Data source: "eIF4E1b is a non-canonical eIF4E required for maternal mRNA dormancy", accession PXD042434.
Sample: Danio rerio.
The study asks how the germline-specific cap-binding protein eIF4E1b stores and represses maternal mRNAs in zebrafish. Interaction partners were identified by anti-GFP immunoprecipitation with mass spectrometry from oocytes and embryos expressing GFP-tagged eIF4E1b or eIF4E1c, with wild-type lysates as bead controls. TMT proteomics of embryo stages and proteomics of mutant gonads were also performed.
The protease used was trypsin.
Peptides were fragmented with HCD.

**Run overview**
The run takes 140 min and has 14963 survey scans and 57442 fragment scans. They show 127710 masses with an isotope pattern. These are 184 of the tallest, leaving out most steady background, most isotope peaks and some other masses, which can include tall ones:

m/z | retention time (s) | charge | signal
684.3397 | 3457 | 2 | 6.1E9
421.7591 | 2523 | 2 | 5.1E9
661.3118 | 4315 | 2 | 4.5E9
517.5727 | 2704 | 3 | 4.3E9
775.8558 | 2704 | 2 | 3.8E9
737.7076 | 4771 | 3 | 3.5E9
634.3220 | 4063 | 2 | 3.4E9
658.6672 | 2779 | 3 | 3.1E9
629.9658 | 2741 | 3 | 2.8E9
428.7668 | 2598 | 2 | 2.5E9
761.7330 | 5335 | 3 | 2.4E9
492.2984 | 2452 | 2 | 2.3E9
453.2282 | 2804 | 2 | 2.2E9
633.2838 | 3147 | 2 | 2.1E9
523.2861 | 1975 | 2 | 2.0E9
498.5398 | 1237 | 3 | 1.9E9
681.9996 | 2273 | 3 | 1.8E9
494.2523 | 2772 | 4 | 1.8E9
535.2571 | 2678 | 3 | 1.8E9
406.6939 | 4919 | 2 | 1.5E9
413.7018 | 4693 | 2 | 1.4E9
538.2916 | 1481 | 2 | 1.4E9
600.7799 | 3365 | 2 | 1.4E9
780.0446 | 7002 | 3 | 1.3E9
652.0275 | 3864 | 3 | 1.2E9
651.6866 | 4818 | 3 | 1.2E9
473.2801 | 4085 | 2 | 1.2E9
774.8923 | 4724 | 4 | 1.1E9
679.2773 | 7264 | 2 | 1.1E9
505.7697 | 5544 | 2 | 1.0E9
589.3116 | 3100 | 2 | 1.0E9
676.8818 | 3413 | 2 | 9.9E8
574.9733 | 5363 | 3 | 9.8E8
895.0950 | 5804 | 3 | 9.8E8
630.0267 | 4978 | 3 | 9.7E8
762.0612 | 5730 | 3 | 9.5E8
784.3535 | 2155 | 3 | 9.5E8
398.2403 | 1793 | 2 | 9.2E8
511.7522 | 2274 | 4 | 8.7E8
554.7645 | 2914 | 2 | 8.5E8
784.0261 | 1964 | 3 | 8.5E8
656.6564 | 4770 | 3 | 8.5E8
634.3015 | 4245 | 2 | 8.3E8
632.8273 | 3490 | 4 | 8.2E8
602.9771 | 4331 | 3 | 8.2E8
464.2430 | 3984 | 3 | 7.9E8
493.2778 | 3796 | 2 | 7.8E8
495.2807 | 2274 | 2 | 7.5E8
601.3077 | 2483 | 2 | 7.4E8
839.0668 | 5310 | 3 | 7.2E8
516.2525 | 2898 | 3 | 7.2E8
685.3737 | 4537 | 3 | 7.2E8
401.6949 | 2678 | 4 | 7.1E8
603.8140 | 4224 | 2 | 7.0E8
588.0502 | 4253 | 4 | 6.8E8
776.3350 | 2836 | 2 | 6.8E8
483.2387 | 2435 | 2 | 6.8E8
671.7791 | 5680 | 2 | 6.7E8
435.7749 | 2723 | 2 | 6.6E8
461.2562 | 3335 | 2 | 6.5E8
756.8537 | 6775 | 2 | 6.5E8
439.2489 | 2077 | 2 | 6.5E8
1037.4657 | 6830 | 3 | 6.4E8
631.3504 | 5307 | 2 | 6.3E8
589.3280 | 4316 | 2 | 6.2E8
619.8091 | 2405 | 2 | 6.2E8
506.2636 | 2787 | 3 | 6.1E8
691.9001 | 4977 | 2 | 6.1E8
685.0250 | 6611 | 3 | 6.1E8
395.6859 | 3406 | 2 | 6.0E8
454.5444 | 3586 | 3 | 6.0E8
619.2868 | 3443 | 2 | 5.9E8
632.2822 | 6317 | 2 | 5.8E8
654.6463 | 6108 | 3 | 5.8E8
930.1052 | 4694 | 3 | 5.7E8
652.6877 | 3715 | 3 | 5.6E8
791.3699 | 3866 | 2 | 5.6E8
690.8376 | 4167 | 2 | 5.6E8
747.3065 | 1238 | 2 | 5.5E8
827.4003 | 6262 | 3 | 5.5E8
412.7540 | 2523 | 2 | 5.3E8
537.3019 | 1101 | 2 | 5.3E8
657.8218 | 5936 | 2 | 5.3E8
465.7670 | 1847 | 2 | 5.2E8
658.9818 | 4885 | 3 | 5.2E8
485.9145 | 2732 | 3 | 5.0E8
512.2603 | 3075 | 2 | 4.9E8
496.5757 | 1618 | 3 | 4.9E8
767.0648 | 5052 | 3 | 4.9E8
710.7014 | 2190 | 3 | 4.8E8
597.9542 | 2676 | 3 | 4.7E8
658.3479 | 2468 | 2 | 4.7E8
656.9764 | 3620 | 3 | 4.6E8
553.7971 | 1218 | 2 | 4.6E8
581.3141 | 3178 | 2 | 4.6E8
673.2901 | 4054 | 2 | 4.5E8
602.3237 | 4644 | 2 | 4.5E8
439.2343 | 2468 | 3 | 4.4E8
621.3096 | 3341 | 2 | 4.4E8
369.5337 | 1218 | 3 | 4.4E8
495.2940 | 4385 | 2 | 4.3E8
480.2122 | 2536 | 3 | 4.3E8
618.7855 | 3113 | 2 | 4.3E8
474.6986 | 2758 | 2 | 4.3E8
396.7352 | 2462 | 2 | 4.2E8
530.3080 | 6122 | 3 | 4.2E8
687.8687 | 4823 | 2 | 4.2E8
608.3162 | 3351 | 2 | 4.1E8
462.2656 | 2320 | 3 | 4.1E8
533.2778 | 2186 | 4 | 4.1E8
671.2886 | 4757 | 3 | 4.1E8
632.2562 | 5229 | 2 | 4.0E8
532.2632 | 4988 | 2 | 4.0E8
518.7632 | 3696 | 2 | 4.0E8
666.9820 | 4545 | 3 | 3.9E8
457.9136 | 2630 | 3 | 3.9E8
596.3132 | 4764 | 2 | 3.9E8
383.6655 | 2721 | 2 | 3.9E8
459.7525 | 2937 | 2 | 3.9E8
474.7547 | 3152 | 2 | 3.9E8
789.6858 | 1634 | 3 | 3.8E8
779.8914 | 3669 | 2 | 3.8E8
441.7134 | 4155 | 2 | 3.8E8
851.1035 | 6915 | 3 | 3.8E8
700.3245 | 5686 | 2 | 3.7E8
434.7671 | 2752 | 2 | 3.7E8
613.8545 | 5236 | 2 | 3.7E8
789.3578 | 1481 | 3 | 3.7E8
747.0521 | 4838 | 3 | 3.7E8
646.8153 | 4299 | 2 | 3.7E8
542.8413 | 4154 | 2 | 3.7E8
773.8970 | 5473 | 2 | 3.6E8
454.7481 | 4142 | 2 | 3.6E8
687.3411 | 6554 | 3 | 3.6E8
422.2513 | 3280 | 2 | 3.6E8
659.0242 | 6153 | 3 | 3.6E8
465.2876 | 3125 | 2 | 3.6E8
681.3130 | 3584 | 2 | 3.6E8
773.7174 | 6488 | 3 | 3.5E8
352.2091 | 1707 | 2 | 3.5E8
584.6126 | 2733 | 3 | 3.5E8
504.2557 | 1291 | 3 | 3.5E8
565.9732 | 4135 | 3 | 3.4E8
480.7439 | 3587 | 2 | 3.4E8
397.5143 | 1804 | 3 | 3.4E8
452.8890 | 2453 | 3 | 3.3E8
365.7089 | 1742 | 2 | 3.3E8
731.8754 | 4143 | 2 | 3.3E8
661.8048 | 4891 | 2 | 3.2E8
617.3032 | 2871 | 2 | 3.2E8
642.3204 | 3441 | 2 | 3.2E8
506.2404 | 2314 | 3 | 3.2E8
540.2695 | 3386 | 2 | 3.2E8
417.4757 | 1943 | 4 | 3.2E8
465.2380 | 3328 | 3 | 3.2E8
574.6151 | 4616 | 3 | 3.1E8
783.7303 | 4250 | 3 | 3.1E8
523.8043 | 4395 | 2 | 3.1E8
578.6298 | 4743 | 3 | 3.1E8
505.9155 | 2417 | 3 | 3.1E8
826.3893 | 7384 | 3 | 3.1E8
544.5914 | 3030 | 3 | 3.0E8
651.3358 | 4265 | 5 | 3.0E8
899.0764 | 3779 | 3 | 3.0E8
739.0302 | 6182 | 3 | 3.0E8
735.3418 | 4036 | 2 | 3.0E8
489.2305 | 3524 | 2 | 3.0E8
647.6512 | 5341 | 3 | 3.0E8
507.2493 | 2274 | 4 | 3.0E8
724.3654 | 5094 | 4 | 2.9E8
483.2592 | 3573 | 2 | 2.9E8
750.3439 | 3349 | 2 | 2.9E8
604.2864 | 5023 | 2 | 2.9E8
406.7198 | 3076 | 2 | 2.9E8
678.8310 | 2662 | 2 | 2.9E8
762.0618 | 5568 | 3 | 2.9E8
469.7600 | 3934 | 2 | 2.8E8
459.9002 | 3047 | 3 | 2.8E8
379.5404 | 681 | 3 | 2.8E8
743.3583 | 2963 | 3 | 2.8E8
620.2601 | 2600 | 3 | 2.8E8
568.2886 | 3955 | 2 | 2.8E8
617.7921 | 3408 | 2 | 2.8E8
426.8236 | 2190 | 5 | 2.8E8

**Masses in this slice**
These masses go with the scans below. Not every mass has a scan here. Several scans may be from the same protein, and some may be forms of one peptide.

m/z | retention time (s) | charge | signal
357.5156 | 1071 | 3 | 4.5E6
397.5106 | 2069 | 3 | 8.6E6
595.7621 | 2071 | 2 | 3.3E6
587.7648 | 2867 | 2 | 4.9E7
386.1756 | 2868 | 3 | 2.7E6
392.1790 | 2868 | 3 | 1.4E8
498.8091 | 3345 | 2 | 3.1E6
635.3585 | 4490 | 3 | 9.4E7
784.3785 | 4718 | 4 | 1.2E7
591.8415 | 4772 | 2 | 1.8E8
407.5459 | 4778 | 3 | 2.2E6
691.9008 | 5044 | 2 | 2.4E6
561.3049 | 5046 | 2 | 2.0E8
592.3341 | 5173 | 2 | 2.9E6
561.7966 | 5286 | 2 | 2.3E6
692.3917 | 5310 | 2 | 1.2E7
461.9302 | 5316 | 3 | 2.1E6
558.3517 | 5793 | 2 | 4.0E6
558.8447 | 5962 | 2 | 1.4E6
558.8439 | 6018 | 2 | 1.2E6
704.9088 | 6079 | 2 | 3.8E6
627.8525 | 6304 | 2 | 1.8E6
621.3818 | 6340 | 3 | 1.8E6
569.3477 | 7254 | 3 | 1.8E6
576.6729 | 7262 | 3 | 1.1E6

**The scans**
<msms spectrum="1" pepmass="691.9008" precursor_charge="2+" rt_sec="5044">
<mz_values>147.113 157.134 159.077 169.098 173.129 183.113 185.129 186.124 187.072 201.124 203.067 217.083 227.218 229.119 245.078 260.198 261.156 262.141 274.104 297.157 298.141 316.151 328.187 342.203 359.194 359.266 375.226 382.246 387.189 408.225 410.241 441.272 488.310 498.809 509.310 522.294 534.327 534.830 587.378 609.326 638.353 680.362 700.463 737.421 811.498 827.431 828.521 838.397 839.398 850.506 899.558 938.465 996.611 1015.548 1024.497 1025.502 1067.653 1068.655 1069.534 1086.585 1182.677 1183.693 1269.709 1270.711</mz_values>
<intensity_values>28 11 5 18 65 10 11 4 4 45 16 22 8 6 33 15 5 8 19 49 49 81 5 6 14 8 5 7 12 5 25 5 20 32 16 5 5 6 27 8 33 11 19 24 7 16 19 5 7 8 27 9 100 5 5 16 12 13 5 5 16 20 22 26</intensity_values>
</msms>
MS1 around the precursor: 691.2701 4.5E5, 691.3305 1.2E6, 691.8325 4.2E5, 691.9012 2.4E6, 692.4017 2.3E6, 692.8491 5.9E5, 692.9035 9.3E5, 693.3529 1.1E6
Identified fragments: y1 = 147.113, y2 = 260.198, y3 = 359.266, y4 = 488.310, y5 = 587.378, y6 = 700.463, y7 = 828.521, y8 = 899.558, y9 = 996.611, y9^2 = 498.809, y10 = 1067.653, y10^2 = 534.327, y11 = 1182.677, y12 = 1269.709, b2 = 201.124, b3 = 316.151, b4 = 387.189, y7-NH3 = 811.498, b2-H2O = 183.113, b3-H2O = 298.141, a2 = 173.129, a4 = 359.194, DA-CO internal = 159.077, AP internal = 169.098, DA internal = 187.072, SD internal = 203.067, VE internal = 229.119, SDA internal = 274.104, PAQ internal = 297.157, VEV internal = 328.187, IVE internal = 342.203, PAQI internal = 410.241, IVEV internal = 441.272, PAQIV internal = 509.310, PAQIVE internal = 638.353, y10^2+i = 534.830, y10+i = 1068.655, y12+i = 1270.711
Candidate sequences:
1) ISDAPAQIVEVLK | 99%
Protein: Vitellogenin 1 (vtg1, Q1LWN2)

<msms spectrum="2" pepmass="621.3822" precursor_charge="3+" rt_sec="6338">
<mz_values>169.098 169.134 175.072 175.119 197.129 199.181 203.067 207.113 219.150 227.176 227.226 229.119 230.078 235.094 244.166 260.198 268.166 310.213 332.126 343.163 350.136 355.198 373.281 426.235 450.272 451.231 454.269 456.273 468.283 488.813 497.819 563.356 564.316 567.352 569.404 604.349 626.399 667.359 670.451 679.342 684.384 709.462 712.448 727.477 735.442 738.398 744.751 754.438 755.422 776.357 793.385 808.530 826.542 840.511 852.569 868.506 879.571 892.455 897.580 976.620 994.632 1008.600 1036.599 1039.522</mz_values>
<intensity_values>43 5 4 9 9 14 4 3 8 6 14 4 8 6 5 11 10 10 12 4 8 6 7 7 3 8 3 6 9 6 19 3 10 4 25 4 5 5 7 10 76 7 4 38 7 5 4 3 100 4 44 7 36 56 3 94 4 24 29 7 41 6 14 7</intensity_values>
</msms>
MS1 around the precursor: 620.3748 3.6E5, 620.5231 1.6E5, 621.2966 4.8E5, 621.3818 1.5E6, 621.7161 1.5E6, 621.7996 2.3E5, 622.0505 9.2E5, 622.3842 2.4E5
Identified fragments: y2 = 260.198, y3 = 373.281, y5 = 569.404, y6 = 670.451, y7 = 727.477, y8 = 826.542, y9 = 897.580, y10 = 994.632, y10^2 = 497.819, b3 = 456.273, b5 = 684.384, b6 = 755.422, b7 = 868.506, b9 = 1036.599, y7-H2O = 709.462, y8-H2O = 808.530, y9-H2O = 879.571, y10-H2O = 976.620, y10-H2O^2 = 488.813, b5-NH3 = 667.359, b6-NH3 = 738.398, a7 = 840.511, a9 = 1008.600, PA internal = 169.098, PV-CO internal = 169.134, PV internal = 197.129, LL-CO internal = 199.181, LL internal = 227.176, LD internal = 229.119, PAV internal = 268.166, PVI internal = 310.213, VGTP internal = 355.198, PAVGT internal = 426.235
Candidate sequences:
1) RWLLDALPAVGTPVIIK | 99%
Protein: Vitellogenin 1 (vtg1, Q1LWN2)

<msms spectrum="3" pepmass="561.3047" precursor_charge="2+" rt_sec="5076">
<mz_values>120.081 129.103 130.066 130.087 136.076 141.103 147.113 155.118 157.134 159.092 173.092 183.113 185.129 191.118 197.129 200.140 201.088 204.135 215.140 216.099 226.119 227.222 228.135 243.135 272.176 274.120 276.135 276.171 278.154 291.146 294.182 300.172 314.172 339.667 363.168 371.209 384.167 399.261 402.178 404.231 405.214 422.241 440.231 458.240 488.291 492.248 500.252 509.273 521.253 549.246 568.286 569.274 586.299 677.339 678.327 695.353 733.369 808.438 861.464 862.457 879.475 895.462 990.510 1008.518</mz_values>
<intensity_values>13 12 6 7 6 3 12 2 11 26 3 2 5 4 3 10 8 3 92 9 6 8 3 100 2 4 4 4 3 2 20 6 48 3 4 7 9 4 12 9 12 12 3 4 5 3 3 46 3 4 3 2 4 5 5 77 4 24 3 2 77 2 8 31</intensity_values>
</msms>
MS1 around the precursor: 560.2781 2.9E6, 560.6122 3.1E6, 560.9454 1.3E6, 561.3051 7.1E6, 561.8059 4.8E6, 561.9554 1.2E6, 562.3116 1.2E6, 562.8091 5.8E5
Identified fragments: y1 = 147.113, y2 = 294.182, y3 = 422.241, y4 = 509.273, y5 = 695.353, y6 = 808.438, y7 = 879.475, y8 = 1008.518, b2 = 243.135, b3 = 314.172, y1-H2O = 129.103, y1-NH3 = 130.087, y2-H2O = 276.171, y3-H2O = 404.231, y3-NH3 = 405.214, y4-NH3 = 492.248, y5-H2O = 677.339, y5-NH3 = 678.327, y5-NH3^2 = 339.667, y7-H2O = 861.464, y8-H2O = 990.510, a2 = 215.140, AI-CO internal = 157.134, EA-CO internal = 173.092, AI internal = 185.129, EA internal = 201.088, SQ internal = 216.099, IW-CO internal = 272.176, WS internal = 274.120, QF internal = 276.135, IW internal = 300.172, SQF internal = 363.168, AIW internal = 371.209, WSQ-H2O internal = 384.167, WSQ internal = 402.178, AIWS internal = 458.240, EAIW internal = 500.252, WSQF internal = 549.246, immonium F = 120.081, immonium W = 159.092
Candidate sequences:
1) IEAIWSQFK | 99%
Protein: Vitellogenin 1 (vtg1, Q1LWN2)

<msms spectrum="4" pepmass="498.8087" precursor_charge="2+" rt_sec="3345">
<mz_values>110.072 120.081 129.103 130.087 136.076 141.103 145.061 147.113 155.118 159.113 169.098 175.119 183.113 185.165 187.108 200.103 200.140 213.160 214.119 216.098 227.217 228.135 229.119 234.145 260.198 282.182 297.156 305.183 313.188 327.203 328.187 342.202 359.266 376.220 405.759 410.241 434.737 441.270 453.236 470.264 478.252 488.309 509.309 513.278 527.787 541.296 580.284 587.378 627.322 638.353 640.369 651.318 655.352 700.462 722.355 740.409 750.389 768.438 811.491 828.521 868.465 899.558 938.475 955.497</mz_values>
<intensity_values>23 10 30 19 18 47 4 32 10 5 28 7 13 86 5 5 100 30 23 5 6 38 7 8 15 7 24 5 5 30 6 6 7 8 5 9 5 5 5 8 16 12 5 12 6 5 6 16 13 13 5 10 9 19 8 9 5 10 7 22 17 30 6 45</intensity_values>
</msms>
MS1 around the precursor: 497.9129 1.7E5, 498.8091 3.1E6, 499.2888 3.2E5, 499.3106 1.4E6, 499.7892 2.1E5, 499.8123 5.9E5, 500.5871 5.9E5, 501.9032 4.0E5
Relative to scan 1, the neutral mass is about 386.18 Da lighter. Recurring here: scan 1's y1, y2, y3, y4, y5, y6, y7 and y8.
Identified fragments: y1 = 147.113, y2 = 260.198, y3 = 359.266, y4 = 488.309, y5 = 587.378, y6 = 700.462, y7 = 828.521, y8 = 899.558, b2 = 169.098, b3 = 297.156, b4 = 410.241, b5 = 509.309, b6 = 638.353, y1-H2O = 129.103, y1-NH3 = 130.087, y7-NH3 = 811.491, y7-H2O^2 = 405.759, a2 = 141.103, AQI internal = 313.188, VEV internal = 328.187, IVE internal = 342.202, IVEV internal = 441.270, QIVE internal = 470.264
Candidate sequences:
1) PAQIVEVLK | 99%
Protein: Vitellogenin 1 (vtg1, Q1LWN2)

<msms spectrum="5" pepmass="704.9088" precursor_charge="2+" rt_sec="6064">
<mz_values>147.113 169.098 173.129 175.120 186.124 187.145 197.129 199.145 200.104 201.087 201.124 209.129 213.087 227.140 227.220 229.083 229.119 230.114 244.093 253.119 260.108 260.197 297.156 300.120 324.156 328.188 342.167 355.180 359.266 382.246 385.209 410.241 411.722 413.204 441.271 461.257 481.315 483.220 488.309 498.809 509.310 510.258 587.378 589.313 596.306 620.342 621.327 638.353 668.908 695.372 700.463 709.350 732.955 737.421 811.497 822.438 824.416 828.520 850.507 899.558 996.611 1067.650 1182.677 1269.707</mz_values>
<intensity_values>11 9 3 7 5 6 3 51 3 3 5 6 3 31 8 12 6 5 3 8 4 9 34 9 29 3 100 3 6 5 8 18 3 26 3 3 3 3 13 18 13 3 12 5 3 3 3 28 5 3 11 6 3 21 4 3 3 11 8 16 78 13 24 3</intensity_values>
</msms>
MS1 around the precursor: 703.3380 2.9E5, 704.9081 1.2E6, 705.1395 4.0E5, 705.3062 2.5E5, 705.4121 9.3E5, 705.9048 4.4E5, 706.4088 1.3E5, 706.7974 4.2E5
Compared with scan 1, this peptide measures about 26.02 Da heavier. Recurring here: scan 1's y6, y7, y8, y9, y9^2, y10, y11 and y12. Moved by the same mass: scan 1's b2 to 227.140, b3 to 342.167, b4 to 413.204.
Identified fragments: y1 = 147.113, y2 = 260.197, y3 = 359.266, y4 = 488.309, y5 = 587.378, y6 = 700.463, y7 = 828.520, y8 = 899.558, y9 = 996.611, y9^2 = 498.809, y10 = 1067.650, y11 = 1182.677, y12 = 1269.707, b2 = 227.140, b3 = 342.167, b4 = 413.204, b5 = 510.258, b7 = 709.350, b8 = 822.438, y7-NH3 = 811.497, b2-H2O = 209.129, b3-H2O = 324.156, a2 = 199.145, a4 = 385.209, AP internal = 169.098, AQ internal = 200.104, VE-CO internal = 201.124, VE internal = 229.119, PAQ internal = 297.156, VEV internal = 328.188, PAQI internal = 410.241, IVEV internal = 441.271, PAQIV internal = 509.310, PAQIVE internal = 638.353
Candidate sequences:
1) (+26.02)-ISDAPAQIVEVLK | 85%
Protein: Vitellogenin 1 (vtg1, Q1LWN2)

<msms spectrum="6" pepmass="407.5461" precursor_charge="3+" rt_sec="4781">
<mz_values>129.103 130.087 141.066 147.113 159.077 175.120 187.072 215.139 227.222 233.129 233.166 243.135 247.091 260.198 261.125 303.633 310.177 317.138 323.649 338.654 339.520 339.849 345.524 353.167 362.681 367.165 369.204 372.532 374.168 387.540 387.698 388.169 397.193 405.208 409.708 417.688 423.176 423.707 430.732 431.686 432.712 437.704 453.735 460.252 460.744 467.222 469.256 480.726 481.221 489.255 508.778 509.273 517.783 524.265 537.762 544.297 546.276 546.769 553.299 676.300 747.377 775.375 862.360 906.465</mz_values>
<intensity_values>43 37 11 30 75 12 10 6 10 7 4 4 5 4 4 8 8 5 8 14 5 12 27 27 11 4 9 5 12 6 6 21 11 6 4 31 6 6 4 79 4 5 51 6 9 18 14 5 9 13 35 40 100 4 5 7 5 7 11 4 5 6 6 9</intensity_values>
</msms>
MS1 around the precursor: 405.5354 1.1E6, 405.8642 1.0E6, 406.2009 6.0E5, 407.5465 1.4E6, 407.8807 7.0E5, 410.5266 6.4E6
Relative to scan 4, this peptide measures about 224.01 Da heavier. Recurring here: that scan's y1 and y2. Moved by the same mass: scan 4's b6 to 862.360 (b8 here).
Identified fragments: y1 = 147.113, y2 = 260.198, y8^2 = 469.256, y9^2 = 517.783, y9^3 = 345.524, y10^2 = 553.299, y10^3 = 369.204, b2 = 187.072, b8 = 862.360, y1-H2O = 129.103, y1-NH3 = 130.087, y8-H2O^2 = 460.252, y8-NH3^2 = 460.744, y9-H2O^2 = 508.778, y9-NH3^2 = 509.273, y10-H2O^2 = 544.297, a2 = 159.077, PAQIVE(+37.95) internal = 676.300
Candidate sequences:
1) DAPAQIVEVLK + a calcium ion in place of two protons (+37.947 Da) (site open) | 90%
Protein: Vitellogenin 1 (vtg1, Q1LWN2)

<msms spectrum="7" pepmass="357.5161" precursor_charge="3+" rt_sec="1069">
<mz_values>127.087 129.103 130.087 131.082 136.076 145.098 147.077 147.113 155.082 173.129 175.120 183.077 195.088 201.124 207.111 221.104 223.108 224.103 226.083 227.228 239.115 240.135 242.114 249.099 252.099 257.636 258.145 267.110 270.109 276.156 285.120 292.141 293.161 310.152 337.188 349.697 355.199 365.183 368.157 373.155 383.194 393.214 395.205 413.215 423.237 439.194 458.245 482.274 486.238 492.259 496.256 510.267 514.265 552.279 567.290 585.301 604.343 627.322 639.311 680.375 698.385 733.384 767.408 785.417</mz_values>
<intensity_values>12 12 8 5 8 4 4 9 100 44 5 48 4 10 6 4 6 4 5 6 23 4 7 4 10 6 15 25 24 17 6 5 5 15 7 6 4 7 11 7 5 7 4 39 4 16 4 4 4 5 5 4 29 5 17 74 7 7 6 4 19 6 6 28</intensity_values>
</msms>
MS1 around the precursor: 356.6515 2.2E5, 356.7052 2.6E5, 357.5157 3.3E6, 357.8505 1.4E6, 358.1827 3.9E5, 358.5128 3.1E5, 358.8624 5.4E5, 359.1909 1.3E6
Identified fragments: y1 = 147.113, y2 = 276.156, y3 = 413.215, y3^2 = 207.111, y4 = 514.265, y4^2 = 257.636, y5 = 585.301, y6 = 698.385, y6^2 = 349.697, y7 = 785.417, y7^2 = 393.214, b4 = 373.155, b5 = 486.238, y1-H2O = 129.103, y1-NH3 = 130.087, y2-H2O = 258.145, y3-H2O = 395.205, y4-H2O = 496.256, y5-H2O = 567.290, y6-H2O = 680.375, y7-H2O = 767.408, a5 = 458.245, T(-18.01)AS-H2O internal = 224.103, T(-18.01)AS internal = 242.114, ATH-H2O internal = 292.141, ATH internal = 310.152, T(-18.01)ASL internal = 355.199, THE internal = 368.157, LATH internal = 423.237, ATHE internal = 439.194
Candidate sequences:
1) MT(-18.01)ASLATHEK | 85%
Protein: Vitellogenin 1 (vtg1, Q1LWN2)

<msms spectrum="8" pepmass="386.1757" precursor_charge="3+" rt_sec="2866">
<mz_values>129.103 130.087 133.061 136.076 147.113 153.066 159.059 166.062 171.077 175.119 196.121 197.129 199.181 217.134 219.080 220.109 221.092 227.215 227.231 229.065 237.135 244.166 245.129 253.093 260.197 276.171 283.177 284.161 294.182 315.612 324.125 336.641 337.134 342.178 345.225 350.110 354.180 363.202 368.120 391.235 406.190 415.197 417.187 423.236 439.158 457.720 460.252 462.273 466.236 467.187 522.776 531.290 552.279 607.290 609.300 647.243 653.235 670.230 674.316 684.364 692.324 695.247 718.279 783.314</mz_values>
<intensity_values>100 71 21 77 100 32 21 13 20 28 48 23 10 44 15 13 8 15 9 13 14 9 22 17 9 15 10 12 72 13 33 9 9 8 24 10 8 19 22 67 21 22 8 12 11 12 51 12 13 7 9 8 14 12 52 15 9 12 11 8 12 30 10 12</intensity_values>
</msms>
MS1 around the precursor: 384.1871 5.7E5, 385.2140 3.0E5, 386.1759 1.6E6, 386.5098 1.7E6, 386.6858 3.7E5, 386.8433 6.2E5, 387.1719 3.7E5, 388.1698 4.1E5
Identified fragments: y1 = 147.113, y2 = 294.182, y3 = 391.235, y3^2 = 196.121, y4 = 462.273, y6 = 692.324, y7^2 = 415.197, b2 = 229.065, b6 = 695.247, y1-H2O = 129.103, y1-NH3 = 130.087, y2-H2O = 276.171, y6-H2O = 674.316, y7-H2O^2 = 406.190, HDD internal = 368.120, HDDA internal = 439.158, VHDD internal = 467.187
Candidate sequences:
1) D(-18.01)MVHDDAPFK | 85%
Protein: Vitellogenin 1 (vtg1, Q1LWN2)

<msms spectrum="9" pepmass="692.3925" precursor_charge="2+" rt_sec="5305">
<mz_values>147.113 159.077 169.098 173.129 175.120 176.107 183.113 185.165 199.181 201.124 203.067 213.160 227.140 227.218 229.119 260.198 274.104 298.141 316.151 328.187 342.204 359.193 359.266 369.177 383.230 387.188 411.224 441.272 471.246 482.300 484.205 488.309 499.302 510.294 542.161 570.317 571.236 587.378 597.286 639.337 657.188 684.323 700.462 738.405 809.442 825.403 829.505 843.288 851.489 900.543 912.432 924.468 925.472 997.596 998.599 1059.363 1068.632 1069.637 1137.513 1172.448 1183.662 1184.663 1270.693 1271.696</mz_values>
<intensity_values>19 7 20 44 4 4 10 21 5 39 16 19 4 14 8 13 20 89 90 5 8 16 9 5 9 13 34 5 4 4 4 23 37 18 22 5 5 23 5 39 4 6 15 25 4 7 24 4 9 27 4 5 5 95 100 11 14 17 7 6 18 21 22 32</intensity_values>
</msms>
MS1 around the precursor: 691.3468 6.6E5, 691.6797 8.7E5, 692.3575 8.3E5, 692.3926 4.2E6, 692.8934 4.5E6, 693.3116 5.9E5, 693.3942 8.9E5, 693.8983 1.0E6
Against scan 1, the neutral mass is about 0.98 Da heavier. The peaks in common include that scan's b3, b4, y1, y2, y3, y4, y5 and y6. Moved by the same mass, divided by the ion's charge: scan 1's y7 to 829.505, y8 to 900.543, y9 to 997.596, y9^2 to 499.302, y10 to 1068.632.
Identified fragments: y1 = 147.113, y2 = 260.198, y3 = 359.266, y4 = 488.309, y5 = 587.378, y6 = 700.462, y7 = 829.505, y8 = 900.543, y9 = 997.596, y9^2 = 499.302, y10 = 1068.632, y11 = 1183.662, y12 = 1270.693, b2 = 201.124, b3 = 316.151, b4 = 387.188, b7 = 684.323, b2-H2O = 183.113, b3-H2O = 298.141, b4-H2O = 369.177, a2 = 173.129, a4 = 359.193, AP internal = 169.098, IV-CO internal = 185.165, SD internal = 203.067, IV internal = 213.160, VE internal = 229.119, SDA internal = 274.104, VEV internal = 328.187, Q(+0.98)IV internal = 342.204, PAQ(+0.98)I internal = 411.224, IVEV internal = 441.272, Q(+0.98)IVE internal = 471.246, PAQ(+0.98)IV internal = 510.294, PAQ(+0.98)IVE internal = 639.337, y9+i = 998.599, y10+i = 1069.637, y11+i = 1184.663, y12+i = 1271.696
Candidate sequences:
1) ISDAPAQ(+0.98)IVEVLK | 99%
Protein: Vitellogenin 1 (vtg1, Q1LWN2)

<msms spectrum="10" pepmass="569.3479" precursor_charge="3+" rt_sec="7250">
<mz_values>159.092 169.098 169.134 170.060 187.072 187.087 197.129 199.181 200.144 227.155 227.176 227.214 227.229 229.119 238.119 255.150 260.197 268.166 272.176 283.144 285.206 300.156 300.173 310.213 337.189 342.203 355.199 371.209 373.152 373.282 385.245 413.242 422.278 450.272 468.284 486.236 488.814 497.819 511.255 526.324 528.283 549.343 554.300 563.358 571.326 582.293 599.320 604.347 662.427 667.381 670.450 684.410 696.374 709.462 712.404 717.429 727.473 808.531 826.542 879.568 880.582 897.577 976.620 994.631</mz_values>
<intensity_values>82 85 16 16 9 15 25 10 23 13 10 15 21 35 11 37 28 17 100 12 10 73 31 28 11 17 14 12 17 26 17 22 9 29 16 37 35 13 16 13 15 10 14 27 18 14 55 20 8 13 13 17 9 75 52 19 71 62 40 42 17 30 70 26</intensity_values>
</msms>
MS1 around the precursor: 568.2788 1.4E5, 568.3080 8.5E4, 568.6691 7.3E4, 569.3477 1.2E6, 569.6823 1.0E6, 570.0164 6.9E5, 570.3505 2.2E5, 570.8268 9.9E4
Relative to scan 2, this peptide measures about 156.10 Da lighter. Recurring here: scan 2's y2, y3, y6, y7, y8, y9, y10 and y10^2. Shifted by that mass: that scan's b3 to 300.173 (b2 here), b5 to 528.283 (b4 here), b6 to 599.320 (b5 here), b7 to 712.404 (b6 here).
Identified fragments: y2 = 260.197, y3 = 373.282, y5^2 = 285.206, y6 = 670.450, y7 = 727.473, y8 = 826.542, y9 = 897.577, y10 = 994.631, y10^2 = 497.819, b2 = 300.173, b4 = 528.283, b5 = 599.320, b6 = 712.404, y7-H2O = 709.462, y8-H2O = 808.531, y9-H2O = 879.568, y10-H2O = 976.620, y10-H2O^2 = 488.814, a2 = 272.176, a5 = 571.326, a6 = 684.410, PA internal = 169.098, PV-CO internal = 169.134, DA internal = 187.072, PV internal = 197.129, LL-CO internal = 199.181, LL internal = 227.176, LD internal = 229.119, PAV internal = 268.166, LDA internal = 300.156, PVI internal = 310.213, LLD internal = 342.203, VGTP internal = 355.199, LLDA internal = 413.242, immonium W = 159.092
Candidate sequences:
1) WLLDALPAVGTPVIIK | 99%
Protein: Vitellogenin 1 (vtg1, Q1LWN2)

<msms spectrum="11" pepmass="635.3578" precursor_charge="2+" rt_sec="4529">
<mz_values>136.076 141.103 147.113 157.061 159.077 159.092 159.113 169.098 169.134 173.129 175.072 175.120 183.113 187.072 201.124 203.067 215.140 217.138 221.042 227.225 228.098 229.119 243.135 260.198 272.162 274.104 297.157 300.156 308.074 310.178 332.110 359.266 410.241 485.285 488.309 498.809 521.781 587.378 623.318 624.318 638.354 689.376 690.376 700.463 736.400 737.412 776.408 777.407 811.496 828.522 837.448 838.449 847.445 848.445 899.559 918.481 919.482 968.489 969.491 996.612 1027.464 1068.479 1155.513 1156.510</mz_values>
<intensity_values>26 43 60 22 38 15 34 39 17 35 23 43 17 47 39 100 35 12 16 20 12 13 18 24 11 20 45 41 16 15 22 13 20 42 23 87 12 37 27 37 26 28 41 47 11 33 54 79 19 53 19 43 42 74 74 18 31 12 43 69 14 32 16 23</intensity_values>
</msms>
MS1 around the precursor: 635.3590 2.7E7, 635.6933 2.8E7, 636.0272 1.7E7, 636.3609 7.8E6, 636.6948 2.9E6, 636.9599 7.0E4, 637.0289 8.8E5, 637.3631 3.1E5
Relative to scan 1, this peptide measures about 113.09 Da lighter. Shared peaks include scan 1's y3, y4, y5, y6, y7, y8, y9 and y9^2. Moved by the same mass: scan 1's b3 to 203.067 (b2 here), b4 to 274.104 (b3 here).
Identified fragments: y1 = 147.113, y2 = 260.198, y3 = 359.266, y4 = 488.309, y5 = 587.378, y6 = 700.463, y7 = 828.522, y8 = 899.559, y9 = 996.612, y9^2 = 498.809, b2 = 203.067, b3 = 274.104, y7-NH3 = 811.496, a2 = 175.072, PAQ internal = 297.157, PAQI internal = 410.241, PAQIVE internal = 638.354
Candidate sequences:
1) SDAPAQIVEVLK | 99%
Protein: Vitellogenin 1 (vtg1, Q1LWN2)

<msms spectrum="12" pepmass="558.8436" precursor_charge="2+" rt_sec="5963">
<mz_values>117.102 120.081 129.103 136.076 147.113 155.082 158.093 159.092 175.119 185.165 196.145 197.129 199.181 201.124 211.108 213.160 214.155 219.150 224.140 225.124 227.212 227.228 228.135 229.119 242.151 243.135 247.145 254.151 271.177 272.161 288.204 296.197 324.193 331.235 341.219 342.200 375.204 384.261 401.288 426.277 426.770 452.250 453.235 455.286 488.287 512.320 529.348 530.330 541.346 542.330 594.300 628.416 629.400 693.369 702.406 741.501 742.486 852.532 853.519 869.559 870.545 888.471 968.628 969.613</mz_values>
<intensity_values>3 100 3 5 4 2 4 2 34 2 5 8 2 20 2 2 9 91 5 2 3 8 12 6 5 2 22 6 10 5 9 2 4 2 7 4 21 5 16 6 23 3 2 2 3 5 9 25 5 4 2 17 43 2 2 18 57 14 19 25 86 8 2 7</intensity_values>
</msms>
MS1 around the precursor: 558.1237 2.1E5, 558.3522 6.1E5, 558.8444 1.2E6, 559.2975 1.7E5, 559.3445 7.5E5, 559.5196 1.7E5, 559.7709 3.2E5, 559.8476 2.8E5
Identified fragments: y1 = 175.119, y2 = 288.204, y3 = 401.288, y4 = 530.330, y5 = 629.400, y6 = 742.486, y7 = 870.545, y8 = 969.613, b2 = 247.145, b3 = 375.204, b4 = 488.287, y1-NH3 = 158.093, y2-NH3 = 271.177, y3-NH3 = 384.261, y4-H2O = 512.320, y7-NH3 = 853.519, a2 = 219.150, LV-CO internal = 185.165, VQ(+0.98)-CO internal = 201.124, LV internal = 213.160, QL-CO internal = 214.155, VQ internal = 228.135, VQ(+0.98) internal = 229.119, QL internal = 242.151, Q(+0.98)L internal = 243.135, VQL internal = 341.219, LVQ(+0.98)L internal = 455.286, immonium F = 120.081
Candidate sequences:
1) FVQLVQ(+0.98)LLR | 98%
Protein: Vitellogenin 1 (vtg1, Q1LWN2)

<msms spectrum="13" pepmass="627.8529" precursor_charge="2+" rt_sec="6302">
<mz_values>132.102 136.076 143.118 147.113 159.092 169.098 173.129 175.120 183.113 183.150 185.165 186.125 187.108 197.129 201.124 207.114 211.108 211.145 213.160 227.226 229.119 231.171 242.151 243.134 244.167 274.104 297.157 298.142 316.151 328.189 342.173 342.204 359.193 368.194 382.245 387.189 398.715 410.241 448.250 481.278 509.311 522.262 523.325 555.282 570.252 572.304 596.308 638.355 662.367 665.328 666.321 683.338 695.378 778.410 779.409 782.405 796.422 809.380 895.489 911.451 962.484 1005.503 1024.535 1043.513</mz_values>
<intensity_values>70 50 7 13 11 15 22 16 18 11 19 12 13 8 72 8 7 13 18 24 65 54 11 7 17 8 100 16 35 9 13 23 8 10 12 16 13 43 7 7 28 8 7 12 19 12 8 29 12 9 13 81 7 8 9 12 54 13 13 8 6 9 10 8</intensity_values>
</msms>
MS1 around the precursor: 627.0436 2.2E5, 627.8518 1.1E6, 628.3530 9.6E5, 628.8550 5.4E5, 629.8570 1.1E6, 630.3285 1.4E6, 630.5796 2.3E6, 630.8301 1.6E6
Relative to scan 1, the neutral mass is about 128.10 Da lighter. Recurring here: that scan's b2, b3 and b4. Moved by the same mass: scan 1's y2 to 132.102 (y1 here), y3 to 231.171 (y2 here).
Identified fragments: y1 = 132.102, y2 = 231.171, b2 = 201.124, b3 = 316.151, b4 = 387.189, b6 = 555.282, b7 = 683.338, b8 = 796.422, b9 = 895.489, b10 = 1024.535, y2-H2O = 213.160, y3-H2O = 342.204, b2-H2O = 183.113, b3-H2O = 298.142, b7-H2O = 665.328, b8-H2O = 778.410, a2 = 173.129, a4 = 359.193, AP internal = 169.098, VE-H2O internal = 211.108, VE internal = 229.119, QI internal = 242.151, SDA internal = 274.104, PAQ internal = 297.157, VEV internal = 328.189, APAQ internal = 368.194, PAQI internal = 410.241, PAQIV internal = 509.311, PAQIVE internal = 638.355
Candidate sequences:
1) ISDAPAQIVEVL | 99%
Protein: Vitellogenin 1 (vtg1, Q1LWN2)

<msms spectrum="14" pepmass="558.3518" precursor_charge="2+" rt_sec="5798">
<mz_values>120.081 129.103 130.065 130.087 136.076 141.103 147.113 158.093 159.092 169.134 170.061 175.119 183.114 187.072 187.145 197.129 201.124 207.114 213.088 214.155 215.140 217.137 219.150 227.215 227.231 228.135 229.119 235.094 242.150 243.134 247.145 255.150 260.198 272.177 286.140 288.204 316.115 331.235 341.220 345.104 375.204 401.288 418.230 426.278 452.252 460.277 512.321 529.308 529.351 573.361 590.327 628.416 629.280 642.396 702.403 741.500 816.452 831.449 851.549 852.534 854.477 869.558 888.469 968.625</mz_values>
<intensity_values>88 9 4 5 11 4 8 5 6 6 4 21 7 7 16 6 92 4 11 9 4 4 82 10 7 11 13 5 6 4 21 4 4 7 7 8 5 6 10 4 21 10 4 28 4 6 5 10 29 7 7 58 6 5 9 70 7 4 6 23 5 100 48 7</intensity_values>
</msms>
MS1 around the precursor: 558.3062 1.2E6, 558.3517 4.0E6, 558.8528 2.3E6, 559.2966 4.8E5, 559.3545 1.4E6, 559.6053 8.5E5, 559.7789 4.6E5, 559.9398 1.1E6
Relative to scan 12, the neutral mass is about 0.98 Da lighter. The peaks in common include scan 12's b2, b3, y1, y2 and y3. Shifted by that mass: that scan's y4 to 529.351, y5 to 628.416, y6 to 741.500, y7 to 869.558, y8 to 968.625.
Identified fragments: y1 = 175.119, y2 = 288.204, y3 = 401.288, y4 = 529.351, y5 = 628.416, y6 = 741.500, y7 = 869.558, y8 = 968.625, b2 = 247.145, b3 = 375.204, y1-NH3 = 158.093, y4-NH3 = 512.321, y7-NH3 = 852.534, a2 = 219.150, QL-CO internal = 214.155, VQ internal = 228.135, QL internal = 242.150, VQL internal = 341.220, immonium F = 120.081
Candidate sequences:
1) FVQLVQLLR | 99%
Protein: Vitellogenin 1 (vtg1, Q1LWN2)

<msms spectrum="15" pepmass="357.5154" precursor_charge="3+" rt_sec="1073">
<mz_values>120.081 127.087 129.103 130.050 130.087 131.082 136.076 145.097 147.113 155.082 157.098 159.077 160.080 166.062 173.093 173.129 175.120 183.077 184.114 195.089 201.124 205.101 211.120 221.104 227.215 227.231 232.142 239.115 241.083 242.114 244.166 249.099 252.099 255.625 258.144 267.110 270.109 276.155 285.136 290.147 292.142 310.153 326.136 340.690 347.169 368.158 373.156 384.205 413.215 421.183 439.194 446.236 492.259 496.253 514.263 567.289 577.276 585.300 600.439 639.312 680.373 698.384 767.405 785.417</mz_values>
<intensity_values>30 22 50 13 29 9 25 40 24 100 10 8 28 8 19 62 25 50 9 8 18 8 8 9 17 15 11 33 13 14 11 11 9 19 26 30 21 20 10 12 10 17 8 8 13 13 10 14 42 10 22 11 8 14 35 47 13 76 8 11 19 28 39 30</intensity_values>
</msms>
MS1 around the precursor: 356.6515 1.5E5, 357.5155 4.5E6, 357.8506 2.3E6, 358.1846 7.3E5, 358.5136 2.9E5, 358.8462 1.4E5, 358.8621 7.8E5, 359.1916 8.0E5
Same precursor as scan 7 and at about the same time. A modification may sit on another residue here, which would move the fragments between the two sites. Recurring here: scan 7's b4, y1, y2, y3, y4, y5 and y6.
Identified fragments: y1 = 147.113, y2 = 276.155, y3 = 413.215, y4 = 514.263, y5 = 585.300, y6 = 698.384, y7 = 767.405, y7^2 = 384.205, b4 = 373.156, y1-H2O = 129.103, y1-NH3 = 130.087, y2-H2O = 258.144, y4-H2O = 496.253, y5-H2O = 567.289, y6-H2O = 680.373, y6-H2O^2 = 340.690, a2 = 205.101, TAS(-18.01) internal = 242.114, ATH-H2O internal = 292.142, ATH internal = 310.153, THE internal = 368.158, ATHE internal = 439.194
Candidate sequences:
1) MTAS(-18.01)LATHEK | 60%
2) MTASLAT(-18.01)HEK | 10%
3) MT(-18.01)ASLATHEK | 5%
These differ only in where the modification sits.
Protein: Vitellogenin 1 (vtg1, Q1LWN2), if the peptide is right

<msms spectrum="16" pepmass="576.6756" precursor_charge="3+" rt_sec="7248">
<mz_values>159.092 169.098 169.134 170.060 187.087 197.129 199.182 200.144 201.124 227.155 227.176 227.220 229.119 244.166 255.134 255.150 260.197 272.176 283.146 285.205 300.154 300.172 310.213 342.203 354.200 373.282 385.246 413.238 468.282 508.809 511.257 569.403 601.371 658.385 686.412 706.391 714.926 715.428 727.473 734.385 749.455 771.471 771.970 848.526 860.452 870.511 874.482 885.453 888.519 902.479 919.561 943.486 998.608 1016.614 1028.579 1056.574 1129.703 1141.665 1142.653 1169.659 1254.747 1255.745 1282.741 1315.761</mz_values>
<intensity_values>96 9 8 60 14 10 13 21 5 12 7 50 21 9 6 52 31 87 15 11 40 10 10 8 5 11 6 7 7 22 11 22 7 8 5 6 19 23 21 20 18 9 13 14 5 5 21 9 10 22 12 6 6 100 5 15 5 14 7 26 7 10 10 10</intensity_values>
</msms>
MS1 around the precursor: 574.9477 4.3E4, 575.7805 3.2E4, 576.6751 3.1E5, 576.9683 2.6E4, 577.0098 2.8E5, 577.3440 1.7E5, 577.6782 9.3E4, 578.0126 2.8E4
Identified fragments: no ion series assigned
Candidate sequences: unknown

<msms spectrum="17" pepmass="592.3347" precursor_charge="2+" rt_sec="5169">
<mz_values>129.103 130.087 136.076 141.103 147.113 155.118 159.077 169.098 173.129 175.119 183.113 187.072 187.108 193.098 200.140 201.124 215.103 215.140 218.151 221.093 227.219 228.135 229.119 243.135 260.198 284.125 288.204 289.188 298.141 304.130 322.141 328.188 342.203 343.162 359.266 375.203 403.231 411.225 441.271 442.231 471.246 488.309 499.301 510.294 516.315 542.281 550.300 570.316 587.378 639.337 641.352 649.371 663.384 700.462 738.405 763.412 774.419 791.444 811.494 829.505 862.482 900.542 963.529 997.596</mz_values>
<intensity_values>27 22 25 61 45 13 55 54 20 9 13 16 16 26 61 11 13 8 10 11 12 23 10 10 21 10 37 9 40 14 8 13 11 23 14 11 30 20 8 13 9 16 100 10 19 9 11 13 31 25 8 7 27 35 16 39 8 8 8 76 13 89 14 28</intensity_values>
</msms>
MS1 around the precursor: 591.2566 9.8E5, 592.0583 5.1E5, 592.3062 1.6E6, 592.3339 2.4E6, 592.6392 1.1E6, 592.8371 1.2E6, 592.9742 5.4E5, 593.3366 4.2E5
Relative to scan 9, the neutral mass is about 200.12 Da lighter. The peaks in common include scan 9's y3, y4, y5, y6, y7, y8, y9 and y9^2. Shifted by that mass: scan 9's b4 to 187.072 (b2 here).
Identified fragments: y1 = 147.113, y2 = 260.198, y3 = 359.266, y4 = 488.309, y5 = 587.378, y6 = 700.462, y7 = 829.505, y8 = 900.542, y9 = 997.596, y9^2 = 499.301, b2 = 187.072, b3 = 284.125, y1-H2O = 129.103, y1-NH3 = 130.087, y7-H2O = 811.494, a2 = 159.077, PAQ(+0.98) internal = 298.141, VEV internal = 328.188, Q(+0.98)IV internal = 342.203, PAQ(+0.98)I internal = 411.225, IVEV internal = 441.271, Q(+0.98)IVE internal = 471.246, PAQ(+0.98)IV internal = 510.294, PAQ(+0.98)IVE internal = 639.337
Candidate sequences:
1) DAPAQ(+0.98)IVEVLK | 99%
Protein: Vitellogenin 1 (vtg1, Q1LWN2)

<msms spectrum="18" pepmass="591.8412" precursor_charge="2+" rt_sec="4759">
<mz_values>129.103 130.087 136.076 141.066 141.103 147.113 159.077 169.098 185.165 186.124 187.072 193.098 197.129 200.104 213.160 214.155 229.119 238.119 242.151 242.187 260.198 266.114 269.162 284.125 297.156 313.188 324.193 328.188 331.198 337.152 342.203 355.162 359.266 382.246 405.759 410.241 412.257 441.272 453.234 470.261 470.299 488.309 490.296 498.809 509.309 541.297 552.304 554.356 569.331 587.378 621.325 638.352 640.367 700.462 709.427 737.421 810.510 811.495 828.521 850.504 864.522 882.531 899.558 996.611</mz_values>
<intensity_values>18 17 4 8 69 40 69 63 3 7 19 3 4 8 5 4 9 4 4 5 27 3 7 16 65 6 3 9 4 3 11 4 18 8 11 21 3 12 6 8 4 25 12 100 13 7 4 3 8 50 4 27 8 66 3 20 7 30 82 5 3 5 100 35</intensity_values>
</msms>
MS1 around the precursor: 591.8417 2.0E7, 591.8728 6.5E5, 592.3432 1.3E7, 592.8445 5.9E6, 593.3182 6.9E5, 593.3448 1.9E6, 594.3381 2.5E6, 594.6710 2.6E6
Relative to scan 17, this peptide measures about 0.99 Da lighter. Shared peaks include that scan's b2, b3, y1, y2, y3, y4, y5 and y6. Shifted by that mass, divided by the ion's charge: that scan's y7 to 828.521, y8 to 899.558, y9 to 996.611, y9^2 to 498.809.
Identified fragments: y1 = 147.113, y2 = 260.198, y3 = 359.266, y4 = 488.309, y5 = 587.378, y6 = 700.462, y7 = 828.521, y8 = 899.558, y9 = 996.611, y9^2 = 498.809, b2 = 187.072, b3 = 284.125, b4 = 355.162, y1-H2O = 129.103, y1-NH3 = 130.087, y2-H2O = 242.187, y4-H2O = 470.299, y7-H2O = 810.510, y7-NH3 = 811.495, y7-H2O^2 = 405.759, y8-NH3 = 882.531, y9-NH3^2 = 490.296, b3-H2O = 266.114, b4-H2O = 337.152, a2 = 159.077, AP-CO internal = 141.103, AP internal = 169.098, IV-CO internal = 185.165, AQ internal = 200.104, IV internal = 213.160, QI-CO internal = 214.155, VE internal = 229.119, QI internal = 242.151, PAQ internal = 297.156, AQI internal = 313.188, IVE-H2O internal = 324.193, VEV internal = 328.188, IVE internal = 342.203, PAQI internal = 410.241, AQIV internal = 412.257, IVEV internal = 441.272, QIVE internal = 470.261, PAQIV internal = 509.309, PAQIVE internal = 638.352
Candidate sequences:
1) DAPAQIVEVLK | 99%
Protein: Vitellogenin 1 (vtg1, Q1LWN2)

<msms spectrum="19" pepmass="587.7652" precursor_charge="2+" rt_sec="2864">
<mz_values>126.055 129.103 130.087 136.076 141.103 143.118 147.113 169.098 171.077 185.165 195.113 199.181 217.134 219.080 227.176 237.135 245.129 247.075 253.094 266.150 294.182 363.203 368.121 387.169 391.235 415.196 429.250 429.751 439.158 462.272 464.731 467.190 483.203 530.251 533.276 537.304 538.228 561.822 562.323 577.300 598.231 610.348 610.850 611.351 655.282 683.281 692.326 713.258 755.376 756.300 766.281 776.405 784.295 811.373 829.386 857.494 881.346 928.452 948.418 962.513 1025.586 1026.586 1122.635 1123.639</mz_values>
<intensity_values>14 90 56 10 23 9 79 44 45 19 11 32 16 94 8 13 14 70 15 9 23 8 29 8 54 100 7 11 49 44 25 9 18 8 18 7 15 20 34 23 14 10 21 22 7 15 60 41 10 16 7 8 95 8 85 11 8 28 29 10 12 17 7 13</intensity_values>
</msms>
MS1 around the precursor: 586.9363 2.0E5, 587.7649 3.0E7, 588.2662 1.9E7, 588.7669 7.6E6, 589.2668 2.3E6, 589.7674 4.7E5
Relative to scan 8, the neutral mass is about 18.01 Da heavier. Recurring here: scan 8's y1, y2, y3, y4, y6 and y7^2. Shifted by that mass: scan 8's b2 to 247.075, b6 to 713.258.
Identified fragments: y1 = 147.113, y2 = 294.182, y3 = 391.235, y4 = 462.272, y5 = 577.300, y6 = 692.326, y7 = 829.386, y7^2 = 415.196, y8 = 928.452, y8^2 = 464.731, y9^2 = 530.251, b2 = 247.075, b4 = 483.203, b5 = 598.231, b6 = 713.258, b7 = 784.295, b8 = 881.346, y1-H2O = 129.103, y1-NH3 = 130.087, y7-H2O = 811.373, b7-H2O = 766.281, a2 = 219.080, a7 = 756.300, AP-CO internal = 141.103, AP internal = 169.098, PF-CO internal = 217.134, VH internal = 237.135, PF internal = 245.129, HD internal = 253.094, HDD internal = 368.121, HDDA internal = 439.158, VHDD internal = 467.190
Candidate sequences:
1) DMVHDDAPFK | 99%
Protein: Vitellogenin 1 (vtg1, Q1LWN2)

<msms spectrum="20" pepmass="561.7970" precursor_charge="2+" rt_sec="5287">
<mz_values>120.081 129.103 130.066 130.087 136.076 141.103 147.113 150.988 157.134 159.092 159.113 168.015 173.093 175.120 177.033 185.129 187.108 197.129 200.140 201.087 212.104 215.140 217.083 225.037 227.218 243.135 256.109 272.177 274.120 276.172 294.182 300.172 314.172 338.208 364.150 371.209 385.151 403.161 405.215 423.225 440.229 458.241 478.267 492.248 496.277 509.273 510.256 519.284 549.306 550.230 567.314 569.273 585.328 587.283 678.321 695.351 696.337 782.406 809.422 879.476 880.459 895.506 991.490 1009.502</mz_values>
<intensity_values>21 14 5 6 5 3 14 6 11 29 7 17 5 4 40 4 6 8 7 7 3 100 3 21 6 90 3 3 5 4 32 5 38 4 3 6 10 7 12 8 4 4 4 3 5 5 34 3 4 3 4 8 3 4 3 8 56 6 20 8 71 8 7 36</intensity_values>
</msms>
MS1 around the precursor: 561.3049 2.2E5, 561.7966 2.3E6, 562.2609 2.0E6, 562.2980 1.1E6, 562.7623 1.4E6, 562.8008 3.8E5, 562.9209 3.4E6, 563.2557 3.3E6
Against scan 3, the neutral mass is about 0.98 Da heavier. The peaks in common include scan 3's b2, b3, y1 and y2. Moved by the same mass: scan 3's y3 to 423.225, y4 to 510.256, y5 to 696.337, y6 to 809.422, y7 to 880.459.
Identified fragments: y1 = 147.113, y2 = 294.182, y3 = 423.225, y4 = 510.256, y5 = 696.337, y6 = 809.422, y6^2 = 405.215, y7 = 880.459, y8 = 1009.502, b2 = 243.135, b3 = 314.172, y1-H2O = 129.103, y1-NH3 = 130.087, y2-H2O = 276.172, y4-H2O = 492.248, y5-H2O = 678.321, y8-H2O = 991.490, a2 = 215.140, AI-CO internal = 157.134, EA-CO internal = 173.093, AI internal = 185.129, EA internal = 201.087, SQ(+0.98) internal = 217.083, WS-H2O internal = 256.109, IW-CO internal = 272.177, WS internal = 274.120, IW internal = 300.172, SQ(+0.98)F internal = 364.150, AIW internal = 371.209, WSQ(+0.98)-H2O internal = 385.151, WSQ(+0.98) internal = 403.161, AIWS internal = 458.241, WSQ(+0.98)F internal = 550.230, immonium F = 120.081, immonium W = 159.092
Candidate sequences:
1) IEAIWSQ(+0.98)FK | 99%
Protein: Vitellogenin 1 (vtg1, Q1LWN2)

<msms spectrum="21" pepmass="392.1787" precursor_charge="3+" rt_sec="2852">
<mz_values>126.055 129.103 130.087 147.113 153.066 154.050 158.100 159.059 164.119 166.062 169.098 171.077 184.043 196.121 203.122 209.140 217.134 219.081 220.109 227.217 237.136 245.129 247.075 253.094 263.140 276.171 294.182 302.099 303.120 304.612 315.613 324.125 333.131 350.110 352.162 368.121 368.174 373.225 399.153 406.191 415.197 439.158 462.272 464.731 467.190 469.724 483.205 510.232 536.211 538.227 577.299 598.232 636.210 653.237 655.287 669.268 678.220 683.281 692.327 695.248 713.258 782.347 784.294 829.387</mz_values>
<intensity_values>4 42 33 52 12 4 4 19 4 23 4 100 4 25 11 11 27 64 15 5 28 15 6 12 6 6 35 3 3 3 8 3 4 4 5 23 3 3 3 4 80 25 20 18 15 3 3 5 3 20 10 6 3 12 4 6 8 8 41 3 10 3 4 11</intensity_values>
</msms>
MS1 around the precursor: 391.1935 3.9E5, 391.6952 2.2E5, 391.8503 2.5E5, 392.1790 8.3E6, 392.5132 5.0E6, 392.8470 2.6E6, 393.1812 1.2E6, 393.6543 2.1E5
Same neutral mass as scan 19, at another charge and at about the same time. Recurring here: scan 19's y1, y2, y4, y5, y6, y7, y7^2 and y8^2.
Identified fragments: y1 = 147.113, y2 = 294.182, y3^2 = 196.121, y4 = 462.272, y5 = 577.299, y6 = 692.327, y7 = 829.387, y7^2 = 415.197, y8^2 = 464.731, b2 = 247.075, b4 = 483.205, b5 = 598.232, b6 = 713.258, b7 = 784.294, y1-H2O = 129.103, y1-NH3 = 130.087, y2-H2O = 276.171, y3-H2O = 373.225, y7-H2O^2 = 406.191, b6-H2O = 695.248, a2 = 219.081, AP internal = 169.098, VH-CO internal = 209.140, PF-CO internal = 217.134, VH internal = 237.136, PF internal = 245.129, HD internal = 253.094, DDA internal = 302.099, VHD internal = 352.162, HDD internal = 368.121, MVH internal = 368.174, DDAP internal = 399.153, HDDA internal = 439.158, VHDD internal = 467.190
Candidate sequences:
1) DMVHDDAPFK | 99%
Protein: Vitellogenin 1 (vtg1, Q1LWN2)

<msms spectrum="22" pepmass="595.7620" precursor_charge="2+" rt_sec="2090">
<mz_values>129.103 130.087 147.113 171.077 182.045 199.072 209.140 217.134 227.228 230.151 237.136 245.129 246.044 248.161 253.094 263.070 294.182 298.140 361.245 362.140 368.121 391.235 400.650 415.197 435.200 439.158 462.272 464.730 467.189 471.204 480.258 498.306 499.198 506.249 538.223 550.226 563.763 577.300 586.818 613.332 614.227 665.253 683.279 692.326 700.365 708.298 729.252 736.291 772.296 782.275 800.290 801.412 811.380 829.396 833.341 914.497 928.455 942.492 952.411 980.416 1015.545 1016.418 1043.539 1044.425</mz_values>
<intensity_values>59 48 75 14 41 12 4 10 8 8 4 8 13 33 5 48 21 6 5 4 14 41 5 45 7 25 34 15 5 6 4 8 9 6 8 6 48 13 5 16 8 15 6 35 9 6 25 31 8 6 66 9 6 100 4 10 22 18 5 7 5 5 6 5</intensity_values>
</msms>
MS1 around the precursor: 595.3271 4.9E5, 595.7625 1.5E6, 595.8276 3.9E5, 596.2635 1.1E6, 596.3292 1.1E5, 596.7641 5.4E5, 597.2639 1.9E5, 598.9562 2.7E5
Relative to scan 19, the neutral mass is about 15.99 Da heavier. Shared peaks include scan 19's y2, y3, y4, y5, y6, y7^2, y8 and y8^2. Moved by the same mass: that scan's b2 to 263.070, b4 to 499.198, b5 to 614.227, b6 to 729.252, b7 to 800.290.
Identified fragments: y1 = 147.113, y2 = 294.182, y3 = 391.235, y4 = 462.272, y5 = 577.300, y6 = 692.326, y7^2 = 415.197, y8 = 928.455, y8^2 = 464.730, b2 = 263.070, b3 = 362.140, b4 = 499.198, b5 = 614.227, b6 = 729.252, b7 = 800.290, b7^2 = 400.650, y1-H2O = 129.103, y1-NH3 = 130.087, y7-H2O = 811.380, b2-CH4SO = 199.072, b3-CH4SO = 298.140, b4-CH4SO = 435.200, b5-CH4SO = 550.226, b6-CH4SO = 665.253, b7-CH4SO = 736.291, b7-H2O = 782.275, b8-CH4SO = 833.341, b9-CH4SO = 980.416, a4 = 471.204, a7 = 772.296, p-CH4SO^2 = 563.763, VH-CO internal = 209.140, PF-CO internal = 217.134, VH internal = 237.136, PF internal = 245.129, HD internal = 253.094, HDD internal = 368.121, HDDA internal = 439.158, VHDD internal = 467.189
Candidate sequences:
1) DM(+15.99)VHDDAPFK | 99%
Protein: Vitellogenin 1 (vtg1, Q1LWN2)

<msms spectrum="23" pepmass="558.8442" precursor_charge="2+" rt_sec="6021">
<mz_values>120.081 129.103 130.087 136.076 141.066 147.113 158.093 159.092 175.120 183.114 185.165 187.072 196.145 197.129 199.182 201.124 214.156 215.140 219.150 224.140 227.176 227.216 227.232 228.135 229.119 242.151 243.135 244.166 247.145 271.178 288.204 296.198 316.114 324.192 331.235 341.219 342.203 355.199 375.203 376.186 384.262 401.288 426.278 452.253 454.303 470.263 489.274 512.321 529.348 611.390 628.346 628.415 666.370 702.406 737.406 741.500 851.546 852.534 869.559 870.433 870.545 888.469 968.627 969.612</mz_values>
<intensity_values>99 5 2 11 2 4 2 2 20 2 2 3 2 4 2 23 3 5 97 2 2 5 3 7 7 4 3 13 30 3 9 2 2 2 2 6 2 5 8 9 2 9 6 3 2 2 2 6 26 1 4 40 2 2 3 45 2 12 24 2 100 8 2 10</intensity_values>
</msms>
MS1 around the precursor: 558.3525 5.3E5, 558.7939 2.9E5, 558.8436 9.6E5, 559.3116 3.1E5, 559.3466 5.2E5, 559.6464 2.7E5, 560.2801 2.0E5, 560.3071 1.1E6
The same precursor as scan 12. A modification may sit on another residue here, which would move the fragments between the two sites. The peaks in common include that scan's b2, y1, y2, y3, y7 and y8.
Identified fragments: y1 = 175.120, y2 = 288.204, y3 = 401.288, y4 = 529.348, y5 = 628.415, y6 = 741.500, y7 = 870.545, y8 = 969.612, b2 = 247.145, b3 = 376.186, b4 = 489.274, y1-NH3 = 158.093, y2-NH3 = 271.178, y3-NH3 = 384.262, y4-NH3 = 512.321, y5-NH3 = 611.390, a2 = 219.150, LL-CO internal = 199.182, VQ(+0.98)-CO internal = 201.124, QL-CO internal = 214.156, Q(+0.98)L-CO internal = 215.140, LL internal = 227.176, VQ internal = 228.135, VQ(+0.98) internal = 229.119, QL internal = 242.151, Q(+0.98)L internal = 243.135, LVQ internal = 341.219, VQ(+0.98)L internal = 342.203, LVQL internal = 454.303, Q(+0.98)LVQ internal = 470.263, immonium F = 120.081
Candidate sequences:
1) FVQ(+0.98)LVQLLR | 99%
Protein: Vitellogenin 1 (vtg1, Q1LWN2)

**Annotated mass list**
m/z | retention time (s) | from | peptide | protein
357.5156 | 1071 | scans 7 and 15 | MT(-18.01)ASLATHEK | vtg1
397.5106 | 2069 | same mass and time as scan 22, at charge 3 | DM(+15.99)VHDDAPFK | vtg1
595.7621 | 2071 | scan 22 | DM(+15.99)VHDDAPFK | vtg1
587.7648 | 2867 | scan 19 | DMVHDDAPFK | vtg1
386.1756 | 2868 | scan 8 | D(-18.01)MVHDDAPFK | vtg1
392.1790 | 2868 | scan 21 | DMVHDDAPFK | vtg1
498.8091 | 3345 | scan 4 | PAQIVEVLK | vtg1
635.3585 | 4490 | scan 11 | SDAPAQIVEVLK | vtg1
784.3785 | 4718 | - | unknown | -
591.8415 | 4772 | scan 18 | DAPAQIVEVLK | vtg1
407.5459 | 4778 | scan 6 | DAPAQIVEVLK and a calcium ion in place of two protons (+37.947 Da), position not fixed by the fragments | vtg1
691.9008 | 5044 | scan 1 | ISDAPAQIVEVLK | vtg1
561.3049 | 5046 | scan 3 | IEAIWSQFK | vtg1
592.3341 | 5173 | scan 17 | DAPAQ(+0.98)IVEVLK | vtg1
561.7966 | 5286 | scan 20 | IEAIWSQ(+0.98)FK | vtg1
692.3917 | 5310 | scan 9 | ISDAPAQ(+0.98)IVEVLK | vtg1
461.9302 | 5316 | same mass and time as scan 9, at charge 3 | ISDAPAQ(+0.98)IVEVLK | vtg1
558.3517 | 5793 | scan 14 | FVQLVQLLR | vtg1
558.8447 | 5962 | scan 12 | FVQLVQ(+0.98)LLR | vtg1
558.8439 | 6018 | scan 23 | FVQ(+0.98)LVQLLR | vtg1
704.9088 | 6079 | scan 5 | (+26.02)-ISDAPAQIVEVLK | vtg1
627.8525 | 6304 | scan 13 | ISDAPAQIVEVL | vtg1
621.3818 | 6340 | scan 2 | RWLLDALPAVGTPVIIK | vtg1
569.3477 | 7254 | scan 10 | WLLDALPAVGTPVIIK | vtg1
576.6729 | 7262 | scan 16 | unknown | -

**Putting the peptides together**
- Scans 1, 2, 3, 4, 5, 6, 7, 8, 9, 10, 11, 12, 13, 14, 17, 18, 19, 20, 21, 22 and 23: 11 peptides of Vitellogenin 1 (vtg1, Q1LWN2). These scans cover residues 303-315, 323-341, 348-356, 363-379 and 415-424 of its 1362 residues. Scan 15 may belong here too.